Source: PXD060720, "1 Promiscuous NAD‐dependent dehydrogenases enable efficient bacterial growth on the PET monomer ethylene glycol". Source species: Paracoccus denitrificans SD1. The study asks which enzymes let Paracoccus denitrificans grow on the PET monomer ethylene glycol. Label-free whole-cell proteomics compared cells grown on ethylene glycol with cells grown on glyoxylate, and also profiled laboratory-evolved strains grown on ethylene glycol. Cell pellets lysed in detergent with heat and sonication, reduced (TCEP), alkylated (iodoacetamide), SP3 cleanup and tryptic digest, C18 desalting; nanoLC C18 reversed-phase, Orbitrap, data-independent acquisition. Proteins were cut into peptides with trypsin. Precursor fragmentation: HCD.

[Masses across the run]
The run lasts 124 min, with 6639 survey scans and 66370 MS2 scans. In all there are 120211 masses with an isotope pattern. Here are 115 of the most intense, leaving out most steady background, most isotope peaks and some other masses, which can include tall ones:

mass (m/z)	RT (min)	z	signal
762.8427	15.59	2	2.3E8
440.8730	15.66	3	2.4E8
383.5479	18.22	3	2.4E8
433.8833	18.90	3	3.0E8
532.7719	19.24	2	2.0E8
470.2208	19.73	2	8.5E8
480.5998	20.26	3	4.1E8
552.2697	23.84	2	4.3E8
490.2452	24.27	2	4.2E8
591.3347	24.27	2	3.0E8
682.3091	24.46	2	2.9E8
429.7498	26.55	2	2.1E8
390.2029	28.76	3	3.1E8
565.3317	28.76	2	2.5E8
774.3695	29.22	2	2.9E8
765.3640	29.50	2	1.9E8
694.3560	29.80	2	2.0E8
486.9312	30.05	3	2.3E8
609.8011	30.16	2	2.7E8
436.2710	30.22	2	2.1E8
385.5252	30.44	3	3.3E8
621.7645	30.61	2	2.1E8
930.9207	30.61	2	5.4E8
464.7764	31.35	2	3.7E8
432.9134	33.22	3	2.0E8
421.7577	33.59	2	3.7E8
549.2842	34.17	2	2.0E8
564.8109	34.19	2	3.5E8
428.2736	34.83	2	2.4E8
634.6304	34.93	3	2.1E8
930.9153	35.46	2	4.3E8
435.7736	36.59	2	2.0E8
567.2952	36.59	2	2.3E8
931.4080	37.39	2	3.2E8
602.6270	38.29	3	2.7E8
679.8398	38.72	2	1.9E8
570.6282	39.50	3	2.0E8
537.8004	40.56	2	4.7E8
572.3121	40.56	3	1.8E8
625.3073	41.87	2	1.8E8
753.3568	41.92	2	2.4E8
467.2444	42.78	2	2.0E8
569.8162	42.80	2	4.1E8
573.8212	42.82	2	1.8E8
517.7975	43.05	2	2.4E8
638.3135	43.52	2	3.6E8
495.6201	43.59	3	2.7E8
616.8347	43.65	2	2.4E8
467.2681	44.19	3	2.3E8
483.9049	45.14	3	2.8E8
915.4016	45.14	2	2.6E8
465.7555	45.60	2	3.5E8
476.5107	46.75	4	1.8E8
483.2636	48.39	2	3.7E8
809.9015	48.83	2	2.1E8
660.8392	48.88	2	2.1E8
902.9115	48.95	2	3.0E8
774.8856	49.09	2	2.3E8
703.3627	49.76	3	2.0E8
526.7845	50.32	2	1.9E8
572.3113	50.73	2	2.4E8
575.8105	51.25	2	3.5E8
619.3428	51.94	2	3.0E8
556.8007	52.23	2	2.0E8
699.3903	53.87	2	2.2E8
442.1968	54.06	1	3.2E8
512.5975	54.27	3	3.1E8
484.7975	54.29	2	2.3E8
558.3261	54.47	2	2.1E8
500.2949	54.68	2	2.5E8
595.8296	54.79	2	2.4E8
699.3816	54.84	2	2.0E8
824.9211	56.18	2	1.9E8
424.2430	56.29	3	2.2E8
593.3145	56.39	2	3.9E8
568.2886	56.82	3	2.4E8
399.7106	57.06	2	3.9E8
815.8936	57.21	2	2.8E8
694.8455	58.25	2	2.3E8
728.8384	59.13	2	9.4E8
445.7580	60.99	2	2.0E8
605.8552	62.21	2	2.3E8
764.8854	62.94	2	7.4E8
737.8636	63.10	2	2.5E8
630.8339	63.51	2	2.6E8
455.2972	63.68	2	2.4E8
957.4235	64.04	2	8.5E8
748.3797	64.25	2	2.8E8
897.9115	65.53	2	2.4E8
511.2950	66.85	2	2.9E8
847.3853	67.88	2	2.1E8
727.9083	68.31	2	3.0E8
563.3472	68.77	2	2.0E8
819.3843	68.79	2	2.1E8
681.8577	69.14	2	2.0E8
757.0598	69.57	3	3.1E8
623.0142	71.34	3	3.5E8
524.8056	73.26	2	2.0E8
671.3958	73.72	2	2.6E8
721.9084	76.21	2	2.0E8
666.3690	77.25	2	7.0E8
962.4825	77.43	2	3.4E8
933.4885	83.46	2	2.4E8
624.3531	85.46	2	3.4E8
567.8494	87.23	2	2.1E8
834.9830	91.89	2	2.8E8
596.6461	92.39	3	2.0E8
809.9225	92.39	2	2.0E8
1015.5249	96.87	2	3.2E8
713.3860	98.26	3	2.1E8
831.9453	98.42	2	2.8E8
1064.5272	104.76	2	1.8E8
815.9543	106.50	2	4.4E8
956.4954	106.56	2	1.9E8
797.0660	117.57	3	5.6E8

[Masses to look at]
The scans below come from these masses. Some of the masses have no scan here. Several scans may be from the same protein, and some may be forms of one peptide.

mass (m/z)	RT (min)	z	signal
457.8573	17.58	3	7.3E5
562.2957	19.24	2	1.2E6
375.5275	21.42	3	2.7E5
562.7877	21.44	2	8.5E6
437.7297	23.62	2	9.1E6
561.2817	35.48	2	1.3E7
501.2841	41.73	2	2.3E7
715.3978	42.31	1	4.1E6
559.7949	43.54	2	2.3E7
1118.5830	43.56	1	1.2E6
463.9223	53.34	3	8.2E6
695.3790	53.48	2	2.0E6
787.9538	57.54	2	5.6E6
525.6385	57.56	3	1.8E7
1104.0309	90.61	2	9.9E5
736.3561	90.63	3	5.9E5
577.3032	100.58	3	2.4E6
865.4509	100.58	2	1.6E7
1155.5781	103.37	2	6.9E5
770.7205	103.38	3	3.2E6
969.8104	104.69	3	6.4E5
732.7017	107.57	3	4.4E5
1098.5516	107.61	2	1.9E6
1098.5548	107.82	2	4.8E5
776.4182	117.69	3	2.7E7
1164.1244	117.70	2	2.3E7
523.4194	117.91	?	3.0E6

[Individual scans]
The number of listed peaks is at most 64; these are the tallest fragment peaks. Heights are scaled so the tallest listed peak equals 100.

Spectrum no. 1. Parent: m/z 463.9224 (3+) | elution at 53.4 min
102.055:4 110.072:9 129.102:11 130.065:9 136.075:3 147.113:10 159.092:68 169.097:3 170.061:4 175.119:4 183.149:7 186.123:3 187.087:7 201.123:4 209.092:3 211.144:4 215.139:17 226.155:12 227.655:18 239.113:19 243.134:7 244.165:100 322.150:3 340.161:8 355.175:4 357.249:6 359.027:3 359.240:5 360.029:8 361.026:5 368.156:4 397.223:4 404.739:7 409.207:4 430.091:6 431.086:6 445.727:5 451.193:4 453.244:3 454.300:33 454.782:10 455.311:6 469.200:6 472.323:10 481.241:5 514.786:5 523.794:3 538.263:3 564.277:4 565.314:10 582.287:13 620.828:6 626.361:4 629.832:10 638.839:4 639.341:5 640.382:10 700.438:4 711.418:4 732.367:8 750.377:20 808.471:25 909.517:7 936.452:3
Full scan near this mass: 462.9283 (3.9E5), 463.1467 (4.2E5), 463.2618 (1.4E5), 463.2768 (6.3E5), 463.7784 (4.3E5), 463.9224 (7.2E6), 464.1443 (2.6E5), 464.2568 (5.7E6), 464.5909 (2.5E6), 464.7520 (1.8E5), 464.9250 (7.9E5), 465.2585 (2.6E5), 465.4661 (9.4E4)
Putative IDs:
1. LETHTPAWPLPK | very high, 99%
Source protein: phosphoserine transaminase (Pden_0813, A1B081)
Ions assigned:
mz,ion
102.055,imm. E
110.072,imm. H
129.102,y1-H2O
147.113,y1
159.092,imm. W
169.097,int. PA
183.149,int. PL-CO
211.144,int. PL
215.139,a2
226.155,y2-H2O
227.655,y4²⁺
239.113,int. TH
243.134,b2
244.165,y2
322.150,int. THT-H2O
340.161,int. THT
355.175,int. PAW
357.249,y3
368.156,int. ETH
397.223,int. WPL
404.739,y7²⁺
453.244,a4
454.300,y4
469.200,int. ETHT
481.241,b4
514.786,y9-H2O²⁺
523.794,y9²⁺
564.277,b5-H2O
565.314,y10-H2O²⁺
582.287,b5
629.832,y11-H2O²⁺
638.839,y11²⁺
639.341,y11²⁺ iso1
640.382,y5
711.418,y6
732.367,b7-H2O
750.377,b7
808.471,y7
909.517,y8
936.452,b8

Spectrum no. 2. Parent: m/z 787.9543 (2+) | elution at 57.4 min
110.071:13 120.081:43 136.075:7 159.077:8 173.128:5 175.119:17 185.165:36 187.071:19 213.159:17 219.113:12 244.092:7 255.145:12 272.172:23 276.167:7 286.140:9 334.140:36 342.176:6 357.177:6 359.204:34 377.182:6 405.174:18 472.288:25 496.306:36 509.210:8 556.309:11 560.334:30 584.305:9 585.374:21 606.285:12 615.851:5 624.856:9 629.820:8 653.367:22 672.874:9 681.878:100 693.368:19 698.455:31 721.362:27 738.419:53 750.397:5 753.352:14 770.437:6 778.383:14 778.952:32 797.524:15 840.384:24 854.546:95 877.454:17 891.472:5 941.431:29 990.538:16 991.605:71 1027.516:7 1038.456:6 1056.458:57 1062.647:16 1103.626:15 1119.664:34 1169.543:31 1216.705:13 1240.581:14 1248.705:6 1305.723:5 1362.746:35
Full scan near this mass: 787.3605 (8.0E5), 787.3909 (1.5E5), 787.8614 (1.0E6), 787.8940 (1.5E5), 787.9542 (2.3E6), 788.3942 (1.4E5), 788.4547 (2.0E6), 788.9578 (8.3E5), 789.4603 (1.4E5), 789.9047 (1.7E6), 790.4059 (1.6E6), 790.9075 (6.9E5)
Putative IDs:
1. VLGGEGAHGVLILSPR | very high, 99%
Source protein: phosphoserine transaminase (Pden_0813, A1B081)
Ions assigned:
mz,ion
110.071,imm. H
175.119,y1
185.165,a2
213.159,b2
244.092,int. GGE
255.145,y2-NH3
272.172,y2
342.176,y3-NH3
357.177,int. LGGE
359.204,y3
472.288,y4
496.306,y9²⁺
556.309,a7
560.334,y11²⁺
584.305,b7
585.374,y5
615.851,y12-H2O²⁺
624.856,y12²⁺
653.367,y13²⁺
672.874,y14-H2O²⁺
681.878,y14²⁺
693.368,a8
698.455,y6
721.362,b8
738.419,y15²⁺
778.383,b9
778.952,p-H2O²⁺
797.524,y7
854.546,y8
877.454,b10
990.538,b11
991.605,y9
1062.647,y10
1103.626,b12
1119.664,y11
1216.705,b13
1248.705,y12
1305.723,y13
1362.746,y14
Probable co-eluting peptide: GEFALDTSFSNETR [z=2] - b2 187.071, y2 276.167, b3 334.140, b4 405.174, y5 606.285, y6 753.352, y7 840.384, y8 941.431, y9 1056.458, y10 1169.543, y11 1240.581

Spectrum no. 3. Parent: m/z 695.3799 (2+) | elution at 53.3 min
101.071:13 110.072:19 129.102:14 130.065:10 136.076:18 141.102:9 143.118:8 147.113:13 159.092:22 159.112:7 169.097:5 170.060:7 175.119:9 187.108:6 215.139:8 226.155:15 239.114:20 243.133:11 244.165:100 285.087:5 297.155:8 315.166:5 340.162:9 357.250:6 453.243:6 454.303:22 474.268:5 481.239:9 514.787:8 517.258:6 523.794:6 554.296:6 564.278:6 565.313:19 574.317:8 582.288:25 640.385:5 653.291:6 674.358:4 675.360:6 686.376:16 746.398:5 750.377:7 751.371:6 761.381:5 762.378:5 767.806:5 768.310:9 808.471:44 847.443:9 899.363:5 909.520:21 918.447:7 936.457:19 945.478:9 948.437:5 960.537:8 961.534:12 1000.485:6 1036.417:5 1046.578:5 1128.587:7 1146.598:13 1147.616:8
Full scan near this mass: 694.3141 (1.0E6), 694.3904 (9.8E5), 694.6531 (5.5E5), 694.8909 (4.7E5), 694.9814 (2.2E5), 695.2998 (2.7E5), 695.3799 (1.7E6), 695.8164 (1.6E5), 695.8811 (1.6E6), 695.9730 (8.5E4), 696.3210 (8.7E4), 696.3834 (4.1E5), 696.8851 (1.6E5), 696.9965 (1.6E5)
The same neutral mass as scan 1, in a different charge state and at about the same time. Shared peaks include scan 1's y1, y2, y3, y4, y5, y7, y8 and y9²⁺.
Putative IDs:
1. LETHTPAWPLPK | very high, 99%
Source protein: phosphoserine transaminase (Pden_0813, A1B081)
Ions assigned:
mz,ion
110.072,imm. H
129.102,y1-H2O
141.102,int. PA-CO
147.113,y1
159.092,imm. W
169.097,int. PA
215.139,a2
226.155,y2-H2O
239.114,int. TH
243.133,b2
244.165,y2
340.162,int. THT
357.250,y3
453.243,a4
454.303,y4
481.239,b4
514.787,y9-H2O²⁺
517.258,b9²⁺
523.794,y9²⁺
554.296,a5
564.278,b5-H2O
565.313,y10-H2O²⁺
574.317,y10²⁺
582.288,b5
640.385,y5
686.376,p-H2O²⁺
750.377,b7
808.471,y7
909.520,y8
918.447,b8-H2O
936.457,b8
1046.578,y9
1128.587,b10-H2O
1146.598,b10
1147.616,y10

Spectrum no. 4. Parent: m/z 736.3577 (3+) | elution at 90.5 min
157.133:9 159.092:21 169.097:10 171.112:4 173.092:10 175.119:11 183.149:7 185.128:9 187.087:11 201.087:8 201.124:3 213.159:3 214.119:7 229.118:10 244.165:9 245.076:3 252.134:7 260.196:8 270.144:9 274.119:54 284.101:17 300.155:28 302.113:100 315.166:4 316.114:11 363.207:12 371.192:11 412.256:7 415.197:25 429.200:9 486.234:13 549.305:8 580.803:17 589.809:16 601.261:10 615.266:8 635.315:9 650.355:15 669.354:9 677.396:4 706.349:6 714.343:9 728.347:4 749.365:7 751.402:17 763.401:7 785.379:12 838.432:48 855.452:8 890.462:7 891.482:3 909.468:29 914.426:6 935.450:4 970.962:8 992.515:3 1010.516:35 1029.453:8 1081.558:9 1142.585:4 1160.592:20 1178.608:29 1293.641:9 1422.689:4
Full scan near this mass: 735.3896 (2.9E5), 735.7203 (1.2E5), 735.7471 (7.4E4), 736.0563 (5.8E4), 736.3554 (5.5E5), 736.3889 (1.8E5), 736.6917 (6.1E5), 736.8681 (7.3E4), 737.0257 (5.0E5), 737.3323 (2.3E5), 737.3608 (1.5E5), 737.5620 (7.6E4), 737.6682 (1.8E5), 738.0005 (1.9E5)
Putative IDs:
1. DWIADLAEDPATASTTSVCLK | high, 90%
Source protein: phosphoserine transaminase (Pden_0813, A1B081)
Ions assigned:
mz,ion
157.133,int. IA-CO
159.092,imm. W
169.097,int. PA
173.092,int. AT
185.128,int. IA
201.087,int. AE
201.124,int. DL-CO
229.118,int. DL
245.076,int. ED
252.134,int. PAT-H2O
260.196,y2
270.144,int. PAT
274.119,a2
284.101,b2-H2O
300.155,int. IAD
302.113,b2
316.114,int. AED
363.207,y3
371.192,int. ADLA
415.197,b3
429.200,int. DLAE
486.234,b4
549.305,y5
580.803,y12-H2O²⁺
589.809,y12²⁺
601.261,b5
650.355,y6
714.343,b6
751.402,y7
785.379,b7
838.432,y8
909.468,y9
914.426,b8
992.515,y10-H2O
1010.516,y10
1029.453,b9
1081.558,y11
1160.592,y12-H2O
1178.608,y12
1293.641,y13
1422.689,y14
Probable co-eluting peptide: VNTPIAVLVEEGESVDAAPAPK [z=3] - b2 214.119, y2 244.165, b3 315.166, y4 412.256, y7 669.354, y9 855.452

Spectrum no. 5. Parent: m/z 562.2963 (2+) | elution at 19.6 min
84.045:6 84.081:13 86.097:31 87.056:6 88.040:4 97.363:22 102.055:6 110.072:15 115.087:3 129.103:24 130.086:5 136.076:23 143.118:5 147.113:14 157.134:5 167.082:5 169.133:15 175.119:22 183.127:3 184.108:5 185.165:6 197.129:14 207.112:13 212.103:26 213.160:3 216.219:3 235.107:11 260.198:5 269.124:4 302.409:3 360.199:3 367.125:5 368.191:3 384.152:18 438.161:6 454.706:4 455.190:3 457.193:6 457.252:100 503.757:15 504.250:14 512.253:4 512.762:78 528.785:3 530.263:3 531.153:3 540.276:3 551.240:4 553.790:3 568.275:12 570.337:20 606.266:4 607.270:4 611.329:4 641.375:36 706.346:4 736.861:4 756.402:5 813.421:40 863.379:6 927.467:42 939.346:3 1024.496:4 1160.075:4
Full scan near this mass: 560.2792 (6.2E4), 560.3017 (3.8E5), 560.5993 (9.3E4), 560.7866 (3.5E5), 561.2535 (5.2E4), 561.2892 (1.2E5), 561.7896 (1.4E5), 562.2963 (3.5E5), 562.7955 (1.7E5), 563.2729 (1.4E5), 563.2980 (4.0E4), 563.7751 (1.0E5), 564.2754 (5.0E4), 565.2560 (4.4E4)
Putative IDs:
1. VPNGDAIPANR | very high, 99%
Source protein: phosphoserine transaminase (Pden_0813, A1B081)
Ions assigned:
mz,ion
86.097,imm. L/I
87.056,imm. N
88.040,imm. D
169.133,a2
175.119,y1
184.108,int. PN-CO
197.129,b2
212.103,int. PN
269.124,int. PNG
360.199,y3
368.191,b4
384.152,int. PNGD
455.190,int. PNGDA
457.252,y4
503.757,y10-H2O²⁺
504.250,y10-NH3²⁺
512.762,y10²⁺
568.275,int. PNGDAI
570.337,y5
641.375,y6
756.402,y7
813.421,y8
927.467,y9

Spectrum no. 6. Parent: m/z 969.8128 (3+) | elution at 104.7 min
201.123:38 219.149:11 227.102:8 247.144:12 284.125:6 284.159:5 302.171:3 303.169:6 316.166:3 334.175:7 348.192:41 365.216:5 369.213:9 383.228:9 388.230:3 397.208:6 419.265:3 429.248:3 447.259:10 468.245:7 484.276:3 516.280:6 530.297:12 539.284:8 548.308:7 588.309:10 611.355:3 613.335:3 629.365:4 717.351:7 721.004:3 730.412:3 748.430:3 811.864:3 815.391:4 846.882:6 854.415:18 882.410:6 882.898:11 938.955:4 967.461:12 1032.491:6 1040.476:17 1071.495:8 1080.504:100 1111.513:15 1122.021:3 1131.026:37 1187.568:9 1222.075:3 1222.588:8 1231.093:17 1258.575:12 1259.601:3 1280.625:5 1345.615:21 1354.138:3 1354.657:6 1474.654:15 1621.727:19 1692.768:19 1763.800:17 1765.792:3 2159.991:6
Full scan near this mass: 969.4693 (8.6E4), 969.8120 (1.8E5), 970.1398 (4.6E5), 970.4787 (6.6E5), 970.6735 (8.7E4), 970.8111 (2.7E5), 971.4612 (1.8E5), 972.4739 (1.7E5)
Putative IDs:
1. TVFVSLTPEGLAAFESFAADHEAEVNR | very high, 99%
Source protein: Transcriptional regulator, MarR family (Pden_5089, A1BCA5)
Ions assigned:
mz,ion
201.123,b2
219.149,int. VF-CO
227.102,int. PE
247.144,int. VF
284.125,int. PEG
284.159,int. SLT-H2O
302.171,int. SLT
316.166,int. FVS-H2O
334.175,int. FVS
348.192,b3
388.230,y3
397.208,int. PEGL
419.265,a4
429.248,b4-H2O
447.259,b4
468.245,int. PEGLA
516.280,b5-H2O
539.284,int. PEGLAA
588.309,y5
629.365,b6-H2O
717.351,y6
730.412,b7-H2O
748.430,b7
846.882,y15²⁺
854.415,y7
882.410,y16²⁺
938.955,y17²⁺
967.461,y18²⁺
1040.476,y9
1071.495,y20-H2O²⁺
1080.504,y20²⁺
1111.513,y10
1122.021,y21-H2O²⁺
1131.026,y21²⁺
1187.568,y22²⁺
1222.075,y23-H2O²⁺
1222.588,y23-NH3²⁺
1231.093,y23²⁺
1258.575,y11
1280.625,y24²⁺
1345.615,y12
1354.138,y25²⁺
1474.654,y13
1621.727,y14
1692.768,y15
1763.800,y16
2159.991,y20

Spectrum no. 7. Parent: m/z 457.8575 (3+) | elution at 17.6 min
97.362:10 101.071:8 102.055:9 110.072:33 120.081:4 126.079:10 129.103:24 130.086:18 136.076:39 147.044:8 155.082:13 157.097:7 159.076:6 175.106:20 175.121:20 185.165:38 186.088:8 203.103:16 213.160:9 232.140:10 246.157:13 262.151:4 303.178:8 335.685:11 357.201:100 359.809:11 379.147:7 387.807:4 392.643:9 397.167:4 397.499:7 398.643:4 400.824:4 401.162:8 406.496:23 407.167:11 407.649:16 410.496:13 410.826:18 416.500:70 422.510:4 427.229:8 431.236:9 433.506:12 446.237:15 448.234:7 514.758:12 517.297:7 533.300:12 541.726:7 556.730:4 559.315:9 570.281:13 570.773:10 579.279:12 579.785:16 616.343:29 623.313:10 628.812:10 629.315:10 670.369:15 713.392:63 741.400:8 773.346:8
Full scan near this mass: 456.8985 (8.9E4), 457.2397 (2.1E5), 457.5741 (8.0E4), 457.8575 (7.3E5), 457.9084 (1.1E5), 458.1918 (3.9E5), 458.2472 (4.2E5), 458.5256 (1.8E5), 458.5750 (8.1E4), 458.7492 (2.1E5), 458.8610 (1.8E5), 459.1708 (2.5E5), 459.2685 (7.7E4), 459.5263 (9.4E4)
Putative IDs: no reliable match

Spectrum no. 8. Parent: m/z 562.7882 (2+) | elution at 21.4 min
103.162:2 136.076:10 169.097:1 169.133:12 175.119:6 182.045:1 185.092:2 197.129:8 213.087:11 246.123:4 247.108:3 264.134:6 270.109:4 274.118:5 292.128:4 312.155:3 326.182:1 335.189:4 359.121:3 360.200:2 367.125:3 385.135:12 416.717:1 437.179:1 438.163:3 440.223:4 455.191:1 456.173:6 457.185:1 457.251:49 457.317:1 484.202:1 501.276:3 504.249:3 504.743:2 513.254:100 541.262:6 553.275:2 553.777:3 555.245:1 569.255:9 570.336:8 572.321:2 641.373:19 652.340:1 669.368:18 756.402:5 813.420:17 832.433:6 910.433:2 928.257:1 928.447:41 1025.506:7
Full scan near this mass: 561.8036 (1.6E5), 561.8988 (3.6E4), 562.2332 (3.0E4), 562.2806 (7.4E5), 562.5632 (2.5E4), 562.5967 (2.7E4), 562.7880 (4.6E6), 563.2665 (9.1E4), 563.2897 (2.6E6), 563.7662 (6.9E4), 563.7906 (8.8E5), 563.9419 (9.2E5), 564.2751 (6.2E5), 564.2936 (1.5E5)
Compared with scan 5, the neutral mass is about 0.98 Da heavier. The peaks in common include scan 5's b2, y1, y3, y4, y5, y6, y7 and y8. Shifted by that mass, divided by the ion's charge: scan 5's y9 to 928.447, y10²⁺ to 513.254.
Putative IDs:
1. VPN(+0.98)GDAIPANR | very high, 99%
Source protein: phosphoserine transaminase (Pden_0813, A1B081)
Ions assigned:
mz,ion
169.097,int. PA
169.133,a2
175.119,y1
185.092,int. PN(+0.98)-CO
197.129,b2
213.087,int. PN(+0.98)
270.109,int. PN(+0.98)G
312.155,b3
359.121,int. N(+0.98)GDA
360.200,y3
385.135,int. PN(+0.98)GD
440.223,y4-NH3
456.173,int. PN(+0.98)GDA
457.251,y4
484.202,b5
504.249,y10-H2O²⁺
504.743,y10-NH3²⁺
513.254,y10²⁺
553.777,p-H2O²⁺
555.245,b6
569.255,int. PN(+0.98)GDAI
570.336,y5
641.373,y6
756.402,y7
813.420,y8
910.433,y9-H2O
928.447,y9
1025.506,y10

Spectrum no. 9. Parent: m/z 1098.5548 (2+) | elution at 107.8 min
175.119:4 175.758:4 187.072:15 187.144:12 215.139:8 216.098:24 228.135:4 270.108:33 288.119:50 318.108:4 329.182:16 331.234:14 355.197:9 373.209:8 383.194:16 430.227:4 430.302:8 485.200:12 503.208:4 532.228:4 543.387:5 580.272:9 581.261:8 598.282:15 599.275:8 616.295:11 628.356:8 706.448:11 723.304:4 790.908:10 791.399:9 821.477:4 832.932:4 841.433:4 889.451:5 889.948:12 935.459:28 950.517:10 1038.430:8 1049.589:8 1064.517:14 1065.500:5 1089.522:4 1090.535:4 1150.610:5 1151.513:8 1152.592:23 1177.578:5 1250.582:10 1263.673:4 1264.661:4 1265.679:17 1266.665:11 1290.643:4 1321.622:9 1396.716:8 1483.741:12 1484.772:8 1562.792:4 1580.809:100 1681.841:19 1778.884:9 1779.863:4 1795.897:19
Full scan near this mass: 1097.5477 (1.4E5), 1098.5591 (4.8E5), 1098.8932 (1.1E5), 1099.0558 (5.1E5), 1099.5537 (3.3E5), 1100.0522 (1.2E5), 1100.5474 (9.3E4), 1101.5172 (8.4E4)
Putative IDs:
1. GETINTPSMLCVEDYLVALK | high, 90%
Source protein: phosphoserine transaminase (Pden_0813, A1B081)
Ions assigned:
mz,ion
187.072,b2
187.144,int. TI-CO
215.139,int. TI
216.098,int. NT
228.135,int. IN
270.108,b3-H2O
288.119,b3
329.182,int. TIN
331.234,y3
383.194,b4-H2O
430.227,int. TINT
430.302,y4
532.228,int. PSMLC
543.387,y5
598.282,b6-H2O
616.295,b6
706.448,y6
790.908,y14²⁺
821.477,y7
841.433,y15²⁺
889.451,y16-H2O²⁺
889.948,y16-NH3²⁺
950.517,y8
1049.589,y9
1152.592,y10
1265.679,y11
1396.716,y12
1483.741,y13
1562.792,y14-H2O
1580.809,y14
1681.841,y15
1778.884,y16-NH3
1795.897,y16

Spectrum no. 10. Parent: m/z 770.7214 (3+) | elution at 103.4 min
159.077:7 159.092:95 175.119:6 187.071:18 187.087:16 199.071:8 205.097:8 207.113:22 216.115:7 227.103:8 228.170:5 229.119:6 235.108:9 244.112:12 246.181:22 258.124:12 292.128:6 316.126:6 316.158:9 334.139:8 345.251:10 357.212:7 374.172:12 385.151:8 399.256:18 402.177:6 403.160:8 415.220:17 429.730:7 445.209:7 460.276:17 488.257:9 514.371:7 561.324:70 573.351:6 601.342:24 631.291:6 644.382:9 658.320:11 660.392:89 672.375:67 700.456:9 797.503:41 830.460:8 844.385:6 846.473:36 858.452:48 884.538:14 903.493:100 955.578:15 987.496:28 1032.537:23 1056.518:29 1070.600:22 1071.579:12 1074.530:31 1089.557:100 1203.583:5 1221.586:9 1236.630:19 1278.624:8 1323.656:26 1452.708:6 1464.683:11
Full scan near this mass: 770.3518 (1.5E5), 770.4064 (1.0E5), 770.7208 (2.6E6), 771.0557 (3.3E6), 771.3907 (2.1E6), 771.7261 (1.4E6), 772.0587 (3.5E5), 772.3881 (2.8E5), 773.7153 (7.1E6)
Putative IDs:
1. KVEMLAWESFGEGWVTDVVK | very high, 99%
Source protein: phosphoserine transaminase (Pden_0813, A1B081)
Ions assigned:
mz,ion
159.077,int. GE-CO
159.092,imm. W
187.071,int. GE
205.097,int. FG
207.113,int. SF-CO
228.170,b2
229.119,int. VE
235.108,int. SF
246.181,y2
258.124,int. AW
292.128,int. SFG
316.126,int. WE
334.139,int. FGE
345.251,y3
357.212,b3
374.172,int. EML
385.151,int. WES-H2O
403.160,int. WES
415.220,int. VTDV
429.730,b7²⁺
445.209,int. EMLA
460.276,y4
488.257,b4
561.324,y5
601.342,b5
644.382,a6
660.392,y6
672.375,b6
830.460,a7
846.473,y7
858.452,b7
903.493,y8
987.496,b8
1032.537,y9
1056.518,b9-H2O
1074.530,b9
1089.557,y10
1203.583,b10-H2O
1221.586,b10
1236.630,y11
1278.624,b11
1323.656,y12
1452.708,y13
1464.683,b13
Probable co-eluting peptide: YSPEFMGSDNLDASPWLILR [z=3] - y1 175.119, y4 514.371, y6 797.503, y7 884.538, y8 955.578, y9 1070.600

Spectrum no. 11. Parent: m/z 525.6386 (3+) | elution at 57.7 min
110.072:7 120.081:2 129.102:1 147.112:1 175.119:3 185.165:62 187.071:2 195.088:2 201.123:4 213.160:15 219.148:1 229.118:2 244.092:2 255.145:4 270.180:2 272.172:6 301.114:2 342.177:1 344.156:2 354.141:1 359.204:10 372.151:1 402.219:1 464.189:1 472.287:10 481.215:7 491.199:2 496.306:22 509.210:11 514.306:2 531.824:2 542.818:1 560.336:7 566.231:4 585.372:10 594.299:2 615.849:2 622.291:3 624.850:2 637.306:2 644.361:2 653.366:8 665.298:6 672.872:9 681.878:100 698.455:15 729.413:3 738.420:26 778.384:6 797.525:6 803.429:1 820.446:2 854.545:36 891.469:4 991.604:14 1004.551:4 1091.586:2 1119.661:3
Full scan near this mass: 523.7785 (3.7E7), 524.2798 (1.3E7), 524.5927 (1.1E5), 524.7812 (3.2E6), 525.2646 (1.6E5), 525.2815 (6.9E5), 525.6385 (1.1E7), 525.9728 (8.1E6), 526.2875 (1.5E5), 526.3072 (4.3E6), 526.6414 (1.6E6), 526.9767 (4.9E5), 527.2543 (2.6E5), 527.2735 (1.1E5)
The same neutral mass as scan 2, in a different charge state and at about the same time. Shared peaks include scan 2's y9, y9²⁺, y11, y11²⁺, y12²⁺, y13²⁺, y14²⁺ and y15²⁺.
Putative IDs:
1. VLGGEGAHGVLILSPR | very high, 99%
Source protein: phosphoserine transaminase (Pden_0813, A1B081)
Ions assigned:
mz,ion
110.072,imm. H
175.119,y1
185.165,a2
187.071,int. GE
195.088,int. HG
201.123,int. LS
213.160,b2
244.092,int. GGE
255.145,y2-NH3
270.180,b3
272.172,y2
301.114,int. GGEG
342.177,y3-NH3
359.204,y3
472.287,y4
496.306,y9²⁺
531.824,y10²⁺
560.336,y11²⁺
585.372,y5
615.849,y12-H2O²⁺
624.850,y12²⁺
644.361,y13-H2O²⁺
653.366,y13²⁺
672.872,y14-H2O²⁺
681.878,y14²⁺
698.455,y6
729.413,y15-H2O²⁺
738.420,y15²⁺
778.384,b9
797.525,y7
854.545,y8
991.604,y9
1119.661,y11

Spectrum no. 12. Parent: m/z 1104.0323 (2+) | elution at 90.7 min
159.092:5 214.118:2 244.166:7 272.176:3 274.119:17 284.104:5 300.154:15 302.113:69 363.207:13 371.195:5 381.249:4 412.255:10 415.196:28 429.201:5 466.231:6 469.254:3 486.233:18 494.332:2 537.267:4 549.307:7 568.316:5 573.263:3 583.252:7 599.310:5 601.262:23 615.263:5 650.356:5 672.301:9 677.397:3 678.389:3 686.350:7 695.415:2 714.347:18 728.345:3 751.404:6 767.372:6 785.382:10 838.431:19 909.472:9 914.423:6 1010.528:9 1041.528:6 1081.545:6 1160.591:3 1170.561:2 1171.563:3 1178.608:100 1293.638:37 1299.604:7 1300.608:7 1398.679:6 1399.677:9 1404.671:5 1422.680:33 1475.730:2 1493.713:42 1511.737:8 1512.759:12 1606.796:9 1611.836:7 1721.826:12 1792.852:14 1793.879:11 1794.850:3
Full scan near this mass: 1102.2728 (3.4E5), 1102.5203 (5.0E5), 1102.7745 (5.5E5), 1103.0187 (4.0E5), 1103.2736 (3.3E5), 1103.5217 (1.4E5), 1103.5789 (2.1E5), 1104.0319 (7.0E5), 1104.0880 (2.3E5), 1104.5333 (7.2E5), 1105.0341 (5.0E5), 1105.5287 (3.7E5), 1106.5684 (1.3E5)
The same neutral mass as scan 4, in a different charge state and at about the same time. Shared peaks include that scan's y7, y8, y9, y10, y11, y12, y13 and y14.
Putative IDs:
1. DWIADLAEDPATASTTSVCLK | high, 90%
Source protein: phosphoserine transaminase (Pden_0813, A1B081)
Ions assigned:
mz,ion
159.092,imm. W
274.119,a2
284.104,b2-H2O
300.154,int. IAD
302.113,b2
363.207,y3
371.195,int. ADLA
415.196,b3
429.201,int. DLAE
486.233,b4
549.307,y5
573.263,a5
583.252,b5-H2O
601.262,b5
650.356,y6
686.350,a6
714.347,b6
751.404,y7
767.372,b7-H2O
785.382,b7
838.431,y8
909.472,y9
914.423,b8
1010.528,y10
1081.545,y11
1160.591,y12-H2O
1178.608,y12
1293.638,y13
1404.671,y14-H2O
1422.680,y14
1493.713,y15
1606.796,y16
1721.826,y17
1792.852,y18
Probable co-eluting peptide: VNTPIAVLVEEGESVDAAPAPK [z=2] - b2 214.118, y2 244.166, y4 412.255, y12 1170.561, y13 1299.604, y14 1398.679

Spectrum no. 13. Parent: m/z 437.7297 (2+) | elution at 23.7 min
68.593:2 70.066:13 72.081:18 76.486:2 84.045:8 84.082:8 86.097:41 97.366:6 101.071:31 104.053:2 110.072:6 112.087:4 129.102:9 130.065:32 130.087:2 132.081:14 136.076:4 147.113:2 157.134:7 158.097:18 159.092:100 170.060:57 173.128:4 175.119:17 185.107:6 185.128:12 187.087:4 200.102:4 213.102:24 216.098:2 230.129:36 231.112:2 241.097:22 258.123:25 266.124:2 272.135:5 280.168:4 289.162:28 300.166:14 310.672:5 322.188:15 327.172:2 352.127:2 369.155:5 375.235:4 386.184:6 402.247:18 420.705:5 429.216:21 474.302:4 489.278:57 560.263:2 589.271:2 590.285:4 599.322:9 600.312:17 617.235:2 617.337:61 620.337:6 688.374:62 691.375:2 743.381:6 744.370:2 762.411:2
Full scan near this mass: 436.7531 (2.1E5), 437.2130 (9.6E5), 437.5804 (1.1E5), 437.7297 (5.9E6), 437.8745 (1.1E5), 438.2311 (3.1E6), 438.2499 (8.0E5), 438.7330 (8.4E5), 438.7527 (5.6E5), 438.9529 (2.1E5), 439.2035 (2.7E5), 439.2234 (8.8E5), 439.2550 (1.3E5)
Putative IDs:
1. WAQSLGGR | very high, 99%
Source protein: phosphoserine transaminase (Pden_0813, A1B081)
Ions assigned:
mz,ion
84.045,imm. Q-NH3
86.097,imm. L/I
101.071,imm. Q
112.087,imm. R-NH3
159.092,imm. W
175.119,y1
200.102,int. AQ
216.098,int. QS
230.129,a2
258.123,b2
272.135,y3-NH3
289.162,y3
300.166,y6-H2O²⁺
369.155,b3-NH3
386.184,b3
402.247,y4
429.216,p-NH3²⁺
489.278,y5
599.322,y6-H2O
600.312,y6-NH3
617.337,y6
688.374,y7

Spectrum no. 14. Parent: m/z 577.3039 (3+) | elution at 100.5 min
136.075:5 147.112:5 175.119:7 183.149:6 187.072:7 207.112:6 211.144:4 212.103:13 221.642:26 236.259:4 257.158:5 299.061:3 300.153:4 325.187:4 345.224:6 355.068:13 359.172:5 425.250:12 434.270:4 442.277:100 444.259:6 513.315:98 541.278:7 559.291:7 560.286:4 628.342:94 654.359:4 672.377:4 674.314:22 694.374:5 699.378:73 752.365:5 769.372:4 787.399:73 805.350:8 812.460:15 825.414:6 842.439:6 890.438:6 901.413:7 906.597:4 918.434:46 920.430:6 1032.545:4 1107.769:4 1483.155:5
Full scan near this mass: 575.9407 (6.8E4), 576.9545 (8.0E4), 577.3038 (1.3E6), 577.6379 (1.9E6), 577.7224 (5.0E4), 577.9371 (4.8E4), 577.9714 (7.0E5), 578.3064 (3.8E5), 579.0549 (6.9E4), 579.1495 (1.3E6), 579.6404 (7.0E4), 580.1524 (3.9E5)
Putative IDs:
1. IPNFSLDMLADAPLGR | very high, 99%
Source protein: phosphoserine transaminase (Pden_0813, A1B081)
Ions assigned:
mz,ion
175.119,y1
183.149,a2
187.072,int. AD
211.144,b2
212.103,int. PN
221.642,y4²⁺
257.158,y5²⁺
300.153,int. LAD
325.187,b3
345.224,y3
359.172,int. PNF
425.250,y4-NH3
442.277,y4
513.315,y5
541.278,b5-H2O
559.291,b5
628.342,y6
654.359,b6-H2O
672.377,b6
674.314,int. PNFSLD
699.378,y7
787.399,b7
812.460,y8
901.413,b8-NH3
918.434,b8

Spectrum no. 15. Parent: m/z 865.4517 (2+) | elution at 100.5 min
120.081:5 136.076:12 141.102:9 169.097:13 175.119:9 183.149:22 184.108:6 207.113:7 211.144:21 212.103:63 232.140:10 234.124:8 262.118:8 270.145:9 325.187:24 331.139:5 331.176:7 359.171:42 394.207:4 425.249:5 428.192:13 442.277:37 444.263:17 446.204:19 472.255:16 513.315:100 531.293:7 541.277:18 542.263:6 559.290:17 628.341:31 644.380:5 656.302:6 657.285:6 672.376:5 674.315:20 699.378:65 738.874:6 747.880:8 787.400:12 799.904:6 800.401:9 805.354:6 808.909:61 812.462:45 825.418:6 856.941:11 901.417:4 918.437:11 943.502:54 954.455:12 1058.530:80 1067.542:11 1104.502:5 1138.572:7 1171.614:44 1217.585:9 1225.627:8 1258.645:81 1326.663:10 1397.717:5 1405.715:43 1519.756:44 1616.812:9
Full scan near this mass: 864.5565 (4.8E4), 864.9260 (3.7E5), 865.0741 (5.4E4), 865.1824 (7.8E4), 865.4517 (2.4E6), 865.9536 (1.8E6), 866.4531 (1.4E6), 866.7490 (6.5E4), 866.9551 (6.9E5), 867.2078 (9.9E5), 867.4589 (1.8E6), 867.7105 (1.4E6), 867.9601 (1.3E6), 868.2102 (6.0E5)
Same neutral mass as scan 14, at another charge and at about the same time. The peaks in common include scan 14's b7, b8, y1, y4, y5, y6, y7 and y8.
Putative IDs:
1. IPNFSLDMLADAPLGR | very high, 99%
Source protein: phosphoserine transaminase (Pden_0813, A1B081)
Ions assigned:
mz,ion
120.081,imm. F
141.102,int. AP-CO
169.097,int. AP
175.119,y1
183.149,a2
184.108,int. PN-CO
211.144,b2
212.103,int. PN
232.140,y2
234.124,int. NF-CO
262.118,int. NF
325.187,b3
359.171,int. PNF
425.249,y4-NH3
442.277,y4
444.263,a4
446.204,int. PNFS
472.255,b4
513.315,y5
531.293,a5
541.277,b5-H2O
542.263,b5-NH3
559.290,b5
628.341,y6
644.380,a6
672.376,b6
674.315,int. PNFSLD
699.378,y7
787.400,b7
799.904,y15-H2O²⁺
800.401,y15-NH3²⁺
808.909,y15²⁺
812.462,y8
856.941,p-NH3²⁺
901.417,b8-NH3
918.437,b8
943.502,y9
1058.530,y10
1171.614,y11
1217.585,b11
1258.645,y12
1405.715,y13
1519.756,y14
1616.812,y15

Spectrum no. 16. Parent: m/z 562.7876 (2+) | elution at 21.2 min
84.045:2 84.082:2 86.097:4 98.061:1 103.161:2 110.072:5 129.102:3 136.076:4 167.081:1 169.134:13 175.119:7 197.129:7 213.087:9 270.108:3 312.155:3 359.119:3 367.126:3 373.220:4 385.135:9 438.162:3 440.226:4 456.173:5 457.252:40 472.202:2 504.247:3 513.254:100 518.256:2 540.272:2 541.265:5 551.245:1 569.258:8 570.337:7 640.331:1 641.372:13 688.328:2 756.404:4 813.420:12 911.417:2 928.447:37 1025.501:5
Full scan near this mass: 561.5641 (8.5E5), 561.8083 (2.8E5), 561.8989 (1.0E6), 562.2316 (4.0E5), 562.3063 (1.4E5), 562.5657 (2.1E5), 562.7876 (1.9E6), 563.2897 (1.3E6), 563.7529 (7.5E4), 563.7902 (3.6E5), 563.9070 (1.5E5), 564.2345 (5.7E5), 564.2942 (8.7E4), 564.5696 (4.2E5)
Same precursor as scan 8 and at about the same time. Shared peaks include that scan's y4, y5, y6, y7, y8, y9, y10 and y10²⁺.
Putative IDs:
1. VPN(+0.98)GDAIPANR | very high, 99%
Source protein: phosphoserine transaminase (Pden_0813, A1B081)
Ions assigned:
mz,ion
86.097,imm. L/I
169.134,a2
175.119,y1
197.129,b2
213.087,int. PN(+0.98)
270.108,int. PN(+0.98)G
312.155,b3
359.119,int. N(+0.98)GDA
385.135,int. PN(+0.98)GD
440.226,y4-NH3
456.173,int. PN(+0.98)GDA
457.252,y4
504.247,y10-H2O²⁺
513.254,y10²⁺
569.258,int. PN(+0.98)GDAI
570.337,y5
641.372,y6
756.404,y7
813.420,y8
911.417,y9-NH3
928.447,y9
1025.501,y10

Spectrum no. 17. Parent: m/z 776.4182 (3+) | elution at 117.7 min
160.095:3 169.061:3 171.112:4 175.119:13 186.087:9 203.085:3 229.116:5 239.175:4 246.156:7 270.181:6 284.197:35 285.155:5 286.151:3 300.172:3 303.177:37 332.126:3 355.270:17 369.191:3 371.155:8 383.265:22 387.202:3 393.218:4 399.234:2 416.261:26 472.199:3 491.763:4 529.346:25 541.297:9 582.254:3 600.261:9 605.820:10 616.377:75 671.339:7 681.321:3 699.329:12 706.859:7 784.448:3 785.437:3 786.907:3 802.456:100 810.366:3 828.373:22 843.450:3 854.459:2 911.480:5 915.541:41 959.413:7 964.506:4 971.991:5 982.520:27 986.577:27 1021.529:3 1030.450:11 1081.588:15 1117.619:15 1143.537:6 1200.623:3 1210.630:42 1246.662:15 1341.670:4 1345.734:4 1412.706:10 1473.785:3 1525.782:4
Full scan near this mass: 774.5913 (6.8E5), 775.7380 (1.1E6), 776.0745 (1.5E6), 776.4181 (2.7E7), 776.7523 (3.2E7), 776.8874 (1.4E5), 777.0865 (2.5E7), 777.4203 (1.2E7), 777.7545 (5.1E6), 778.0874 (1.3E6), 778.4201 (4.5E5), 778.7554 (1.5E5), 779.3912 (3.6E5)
Putative IDs:
1. IGIVPASDTGAVEMALWSLLGAR | very high, 99%
Source protein: phosphoserine transaminase (Pden_0813, A1B081)
Ions assigned:
mz,ion
171.112,b2
175.119,y1
203.085,int. MA
229.116,int. VE
246.156,y2
270.181,int. GIV
284.197,b3
286.151,y3-NH3
300.172,int. LW
303.177,y3
332.126,int. EMA
355.270,a4
369.191,int. LWS-H2O
371.155,int. PASD
383.265,b4
387.202,int. LWS
393.218,y7-NH3²⁺
399.234,y4-NH3
416.261,y4
529.346,y5
616.377,y6
784.448,y7-H2O
785.437,y7-NH3
802.456,y7
854.459,b9
911.480,b10
915.541,y8
964.506,b11-H2O
982.520,b11
986.577,y9
1081.588,b12
1117.619,y10
1210.630,b13
1246.662,y11
1341.670,b14
1345.734,y12
1412.706,b15
1473.785,y14
1525.782,b16

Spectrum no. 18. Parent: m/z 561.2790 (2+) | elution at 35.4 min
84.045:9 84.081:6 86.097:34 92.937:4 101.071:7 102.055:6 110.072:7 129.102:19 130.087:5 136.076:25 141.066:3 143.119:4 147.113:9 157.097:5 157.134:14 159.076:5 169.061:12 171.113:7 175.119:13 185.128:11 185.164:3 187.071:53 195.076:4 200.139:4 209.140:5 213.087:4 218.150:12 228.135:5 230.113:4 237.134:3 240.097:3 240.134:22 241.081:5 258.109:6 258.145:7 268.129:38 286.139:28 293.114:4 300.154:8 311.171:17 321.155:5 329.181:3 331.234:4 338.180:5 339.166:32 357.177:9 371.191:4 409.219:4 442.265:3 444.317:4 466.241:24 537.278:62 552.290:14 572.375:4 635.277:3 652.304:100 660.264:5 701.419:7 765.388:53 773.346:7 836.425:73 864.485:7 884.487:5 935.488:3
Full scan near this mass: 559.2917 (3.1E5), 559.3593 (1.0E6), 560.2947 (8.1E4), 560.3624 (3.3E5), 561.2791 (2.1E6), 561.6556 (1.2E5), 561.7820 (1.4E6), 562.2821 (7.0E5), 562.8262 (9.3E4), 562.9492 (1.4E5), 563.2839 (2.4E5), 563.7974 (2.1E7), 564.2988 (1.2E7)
Putative IDs:
1. EGVALDAGAYR | high, 90%
Source protein: phosphoserine transaminase (Pden_0813, A1B081)
Ions assigned:
mz,ion
84.045,imm. E-H2O
86.097,imm. L/I
102.055,a1
129.102,int. GV-CO
136.076,imm. Y
143.119,int. VA-CO
157.097,int. GV
157.134,int. AL-CO
159.076,a2
169.061,b2-H2O
171.113,int. VA
175.119,y1
185.128,int. AL
187.071,b2
228.135,int. GVA
258.145,a3
268.129,b3-H2O
286.139,b3
300.154,int. ALD
321.155,y2-NH3
329.181,a4
338.180,y2
339.166,b4-H2O
357.177,b4
371.191,int. ALDA
409.219,y3
466.241,y4
537.278,y5
635.277,y6-NH3
652.304,y6
765.388,y7
836.425,y8
935.488,y9
Probable co-eluting peptide: QEYEQLIAK [z=2] - y1 147.113, y2 218.150, b2 258.109, y3 331.234, y4 444.317, y5 572.375, y6 701.419, y7 864.485

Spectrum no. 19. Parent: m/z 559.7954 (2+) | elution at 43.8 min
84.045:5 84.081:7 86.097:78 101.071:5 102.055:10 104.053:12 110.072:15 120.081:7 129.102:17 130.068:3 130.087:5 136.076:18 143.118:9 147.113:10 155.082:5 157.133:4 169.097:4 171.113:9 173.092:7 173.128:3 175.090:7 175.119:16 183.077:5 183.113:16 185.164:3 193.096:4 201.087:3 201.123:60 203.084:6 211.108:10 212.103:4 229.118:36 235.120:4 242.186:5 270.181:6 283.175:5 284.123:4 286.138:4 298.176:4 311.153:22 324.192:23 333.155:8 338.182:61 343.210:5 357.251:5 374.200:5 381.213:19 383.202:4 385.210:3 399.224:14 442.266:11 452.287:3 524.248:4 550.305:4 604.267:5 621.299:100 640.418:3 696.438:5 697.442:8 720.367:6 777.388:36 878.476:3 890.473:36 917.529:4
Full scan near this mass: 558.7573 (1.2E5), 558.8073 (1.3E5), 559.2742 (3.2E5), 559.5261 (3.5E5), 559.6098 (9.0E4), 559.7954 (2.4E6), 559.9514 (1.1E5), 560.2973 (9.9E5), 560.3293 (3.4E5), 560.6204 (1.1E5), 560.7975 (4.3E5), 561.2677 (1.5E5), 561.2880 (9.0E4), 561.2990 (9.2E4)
Putative IDs:
1. EVLGVPADYR | very high, 99%
Source protein: phosphoserine transaminase (Pden_0813, A1B081)
Ions assigned:
mz,ion
84.045,imm. E-H2O
86.097,imm. L/I
102.055,a1
136.076,imm. Y
143.118,int. LG-CO
169.097,int. PA
171.113,int. LG
175.119,y1
201.123,a2
211.108,b2-H2O
229.118,b2
270.181,int. VLG
284.123,int. PAD
311.153,y5²⁺
324.192,b3-H2O
338.182,y2
381.213,b4-H2O
399.224,b4
524.248,y4
604.267,y5-NH3
621.299,y5
720.367,y6
777.388,y7
890.473,y8

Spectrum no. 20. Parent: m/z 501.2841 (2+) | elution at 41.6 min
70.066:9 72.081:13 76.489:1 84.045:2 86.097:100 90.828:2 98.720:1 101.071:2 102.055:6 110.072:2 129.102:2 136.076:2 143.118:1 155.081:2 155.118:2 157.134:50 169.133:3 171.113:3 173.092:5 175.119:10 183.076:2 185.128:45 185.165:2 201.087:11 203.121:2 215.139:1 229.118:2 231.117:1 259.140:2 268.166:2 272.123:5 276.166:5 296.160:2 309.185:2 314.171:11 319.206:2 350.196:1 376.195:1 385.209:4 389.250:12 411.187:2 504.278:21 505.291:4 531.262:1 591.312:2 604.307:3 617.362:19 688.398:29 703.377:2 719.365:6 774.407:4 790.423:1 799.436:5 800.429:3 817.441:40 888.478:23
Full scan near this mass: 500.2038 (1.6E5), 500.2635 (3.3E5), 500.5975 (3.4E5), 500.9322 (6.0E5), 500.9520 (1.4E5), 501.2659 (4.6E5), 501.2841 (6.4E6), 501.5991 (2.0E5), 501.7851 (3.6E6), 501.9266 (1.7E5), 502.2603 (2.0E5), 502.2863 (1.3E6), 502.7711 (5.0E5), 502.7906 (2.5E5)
Putative IDs:
1. LAEAIDLTR | very high, 99%
Source protein: phosphoserine transaminase (Pden_0813, A1B081)
Ions assigned:
mz,ion
84.045,imm. E-H2O
86.097,imm. L/I
102.055,imm. E
157.134,a2
173.092,int. AE-CO
175.119,y1
183.076,int. AE-H2O
185.128,b2
201.087,int. AE
215.139,int. LT
229.118,int. ID
259.140,y2-NH3
272.123,int. AEA
276.166,y2
296.160,b3-H2O
309.185,y5²⁺
314.171,b3
385.209,b4
389.250,y3
504.278,y4
617.362,y5
688.398,y6
799.436,y7-H2O
817.441,y7
888.478,y8
Probable co-eluting peptide: VMATQPVAVVENSR [z=3] - b2 231.117, y3 376.195, b5 531.262, y5 604.307, y6 703.377, y7 774.407

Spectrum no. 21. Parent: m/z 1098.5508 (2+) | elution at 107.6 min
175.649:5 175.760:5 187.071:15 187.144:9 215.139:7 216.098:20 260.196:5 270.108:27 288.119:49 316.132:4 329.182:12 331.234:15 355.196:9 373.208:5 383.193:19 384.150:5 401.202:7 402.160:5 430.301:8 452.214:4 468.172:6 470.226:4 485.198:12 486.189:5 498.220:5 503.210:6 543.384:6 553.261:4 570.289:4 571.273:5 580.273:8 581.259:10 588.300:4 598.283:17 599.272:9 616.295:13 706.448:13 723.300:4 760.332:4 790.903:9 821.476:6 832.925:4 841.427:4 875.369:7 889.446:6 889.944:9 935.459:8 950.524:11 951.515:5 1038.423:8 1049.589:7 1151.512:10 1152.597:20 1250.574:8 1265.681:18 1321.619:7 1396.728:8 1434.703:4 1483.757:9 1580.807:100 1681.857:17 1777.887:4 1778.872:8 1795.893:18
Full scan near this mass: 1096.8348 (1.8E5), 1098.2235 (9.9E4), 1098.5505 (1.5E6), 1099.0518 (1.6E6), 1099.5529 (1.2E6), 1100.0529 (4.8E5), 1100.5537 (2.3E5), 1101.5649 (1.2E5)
The same precursor as scan 9 and at about the same time. Recurring here: scan 9's y11, y12, y13, y14, y14²⁺, y15, y15²⁺ and y16.
Putative IDs:
1. GETINTPSMLCVEDYLVALK | high, 90%
Source protein: phosphoserine transaminase (Pden_0813, A1B081)
Ions assigned:
mz,ion
187.071,b2
187.144,int. TI-CO
215.139,int. TI
216.098,int. NT
260.196,y2
270.108,b3-H2O
288.119,b3
316.132,int. PSM
329.182,int. TIN
331.234,y3
373.208,a4
383.193,b4-H2O
401.202,b4
430.301,y4
498.220,b5-NH3
543.384,y5
588.300,a6
598.283,b6-H2O
599.272,b6-NH3
616.295,b6
706.448,y6
790.903,y14²⁺
821.476,y7
832.925,y15-NH3²⁺
841.427,y15²⁺
889.446,y16-H2O²⁺
889.944,y16-NH3²⁺
950.524,y8
1049.589,y9
1152.597,y10
1265.681,y11
1396.728,y12
1483.757,y13
1580.807,y14
1681.857,y15
1777.887,y16-H2O
1778.872,y16-NH3
1795.893,y16

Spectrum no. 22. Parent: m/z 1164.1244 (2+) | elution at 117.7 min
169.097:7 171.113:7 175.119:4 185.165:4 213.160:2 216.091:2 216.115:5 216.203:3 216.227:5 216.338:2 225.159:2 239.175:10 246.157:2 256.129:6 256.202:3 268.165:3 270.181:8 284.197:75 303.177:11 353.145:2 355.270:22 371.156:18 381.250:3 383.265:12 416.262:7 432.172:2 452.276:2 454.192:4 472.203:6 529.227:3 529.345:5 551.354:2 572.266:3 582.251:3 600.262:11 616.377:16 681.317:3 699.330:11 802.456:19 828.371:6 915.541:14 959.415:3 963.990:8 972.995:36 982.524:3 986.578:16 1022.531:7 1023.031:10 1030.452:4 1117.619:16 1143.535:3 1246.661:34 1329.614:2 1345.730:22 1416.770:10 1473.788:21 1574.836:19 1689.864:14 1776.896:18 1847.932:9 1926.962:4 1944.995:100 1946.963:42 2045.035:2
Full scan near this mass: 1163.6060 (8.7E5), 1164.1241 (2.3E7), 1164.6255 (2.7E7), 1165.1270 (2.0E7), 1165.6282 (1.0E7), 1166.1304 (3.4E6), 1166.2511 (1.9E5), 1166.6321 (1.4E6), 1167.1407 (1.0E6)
Same neutral mass as scan 17, in a different charge state and at about the same time. Shared peaks include scan 17's y6, y7, y8, y9, y10, y11, y12 and y14.
Putative IDs:
1. IGIVPASDTGAVEMALWSLLGAR | very high, 99%
Source protein: phosphoserine transaminase (Pden_0813, A1B081)
Ions assigned:
mz,ion
169.097,int. PA
171.113,b2
175.119,y1
185.165,int. IV-CO
213.160,int. IV
246.157,y2
256.129,int. PAS
256.202,a3
268.165,int. VPA
270.181,int. GIV
284.197,b3
303.177,y3
355.270,a4
371.156,int. PASD
381.250,int. IVPA
383.265,b4
416.262,y4
472.203,int. PASDT
529.227,int. PASDTG
529.345,y5
551.354,b6
616.377,y6
802.456,y7
915.541,y8
963.990,y19-H2O²⁺
972.995,y19²⁺
982.524,b11
986.578,y9
1022.531,y20²⁺
1023.031,y20²⁺ iso1
1117.619,y10
1246.661,y11
1345.730,y12
1416.770,y13
1473.788,y14
1574.836,y15
1689.864,y16
1776.896,y17
1847.932,y18
1926.962,y19-H2O
1944.995,y19

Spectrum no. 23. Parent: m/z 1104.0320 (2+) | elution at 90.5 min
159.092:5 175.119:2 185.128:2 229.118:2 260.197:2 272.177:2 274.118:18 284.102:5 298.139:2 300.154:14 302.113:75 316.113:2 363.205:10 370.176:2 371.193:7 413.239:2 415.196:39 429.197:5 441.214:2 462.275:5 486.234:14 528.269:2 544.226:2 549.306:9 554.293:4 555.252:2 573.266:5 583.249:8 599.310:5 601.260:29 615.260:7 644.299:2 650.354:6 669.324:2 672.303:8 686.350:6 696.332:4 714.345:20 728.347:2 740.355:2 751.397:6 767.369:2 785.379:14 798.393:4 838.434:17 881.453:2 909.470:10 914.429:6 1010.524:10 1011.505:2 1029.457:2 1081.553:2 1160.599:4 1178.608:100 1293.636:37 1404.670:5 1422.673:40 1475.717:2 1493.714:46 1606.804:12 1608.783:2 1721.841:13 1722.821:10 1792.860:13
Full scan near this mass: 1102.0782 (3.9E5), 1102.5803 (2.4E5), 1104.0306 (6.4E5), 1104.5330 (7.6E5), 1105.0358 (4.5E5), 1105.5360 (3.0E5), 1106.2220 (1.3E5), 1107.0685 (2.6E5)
The same precursor as scan 12 and at about the same time. Recurring here: that scan's y11, y12, y13, y14, y15, y16, y17 and y18.
Putative IDs:
1. DWIADLAEDPATASTTSVCLK | high, 90%
Source protein: phosphoserine transaminase (Pden_0813, A1B081)
Ions assigned:
mz,ion
159.092,imm. W
185.128,int. IA
229.118,int. DL
260.197,y2
274.118,a2
284.102,b2-H2O
300.154,int. IAD
302.113,b2
316.113,int. AED
363.205,y3
371.193,int. ADLA
413.239,int. IADL
415.196,b3
429.197,int. DLAE
462.275,y4
486.234,b4
549.306,y5
573.266,a5
583.249,b5-H2O
601.260,b5
650.354,y6
686.350,a6
696.332,b6-H2O
714.345,b6
751.397,y7
767.369,b7-H2O
785.379,b7
838.434,y8
909.470,y9
914.429,b8
1010.524,y10
1029.457,b9
1081.553,y11
1160.599,y12-H2O
1178.608,y12
1293.636,y13
1404.670,y14-H2O
1422.673,y14
1475.717,y15-H2O
1493.714,y15
1606.804,y16
1721.841,y17
1792.860,y18

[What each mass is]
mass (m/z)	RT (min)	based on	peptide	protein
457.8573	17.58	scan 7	not assigned	-
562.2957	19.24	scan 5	VPNGDAIPANR	phosphoserine transaminase (A1B081)
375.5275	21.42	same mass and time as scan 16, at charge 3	VPN(+0.98)GDAIPANR	phosphoserine transaminase (A1B081)
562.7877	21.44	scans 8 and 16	VPN(+0.98)GDAIPANR	phosphoserine transaminase (A1B081)
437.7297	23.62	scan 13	WAQSLGGR	phosphoserine transaminase (A1B081)
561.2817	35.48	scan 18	EGVALDAGAYR	phosphoserine transaminase (A1B081)
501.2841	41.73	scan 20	LAEAIDLTR	phosphoserine transaminase (A1B081)
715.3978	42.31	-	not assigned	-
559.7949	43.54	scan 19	EVLGVPADYR	phosphoserine transaminase (A1B081)
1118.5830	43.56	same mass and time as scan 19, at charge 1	EVLGVPADYR	phosphoserine transaminase (A1B081)
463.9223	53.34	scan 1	LETHTPAWPLPK	phosphoserine transaminase (A1B081)
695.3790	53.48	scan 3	LETHTPAWPLPK	phosphoserine transaminase (A1B081)
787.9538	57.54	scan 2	VLGGEGAHGVLILSPR	phosphoserine transaminase (A1B081)
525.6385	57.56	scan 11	VLGGEGAHGVLILSPR	phosphoserine transaminase (A1B081)
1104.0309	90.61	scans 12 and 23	DWIADLAEDPATASTTSVCLK	phosphoserine transaminase (A1B081)
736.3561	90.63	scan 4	DWIADLAEDPATASTTSVCLK	phosphoserine transaminase (A1B081)
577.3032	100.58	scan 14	IPNFSLDMLADAPLGR	phosphoserine transaminase (A1B081)
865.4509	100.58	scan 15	IPNFSLDMLADAPLGR	phosphoserine transaminase (A1B081)
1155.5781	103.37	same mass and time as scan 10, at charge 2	KVEMLAWESFGEGWVTDVVK	phosphoserine transaminase (A1B081)
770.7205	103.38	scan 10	KVEMLAWESFGEGWVTDVVK	phosphoserine transaminase (A1B081)
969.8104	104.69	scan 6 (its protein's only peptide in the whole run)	TVFVSLTPEGLAAFESFAADHEAEVNR	Transcriptional regulator, MarR family (A1BCA5) (rests on one peptide)
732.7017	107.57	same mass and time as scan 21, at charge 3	GETINTPSMLCVEDYLVALK	phosphoserine transaminase (A1B081)
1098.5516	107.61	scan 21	GETINTPSMLCVEDYLVALK	phosphoserine transaminase (A1B081)
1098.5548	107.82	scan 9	GETINTPSMLCVEDYLVALK	phosphoserine transaminase (A1B081)
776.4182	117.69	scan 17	IGIVPASDTGAVEMALWSLLGAR	phosphoserine transaminase (A1B081)
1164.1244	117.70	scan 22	IGIVPASDTGAVEMALWSLLGAR	phosphoserine transaminase (A1B081)
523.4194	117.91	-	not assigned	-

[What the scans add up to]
- Scans 1, 2, 3, 4, 5, 8, 9, 10, 11, 12, 13, 14, 15, 16, 17, 18, 19, 20, 21, 22 and 23: 12 peptides of phosphoserine transaminase (Pden_0813, A1B081). These scans cover residues 23-38, 49-110, 151-161, 193-208, 213-224, 241-268, 290-310 and 333-343 of its 384 residues.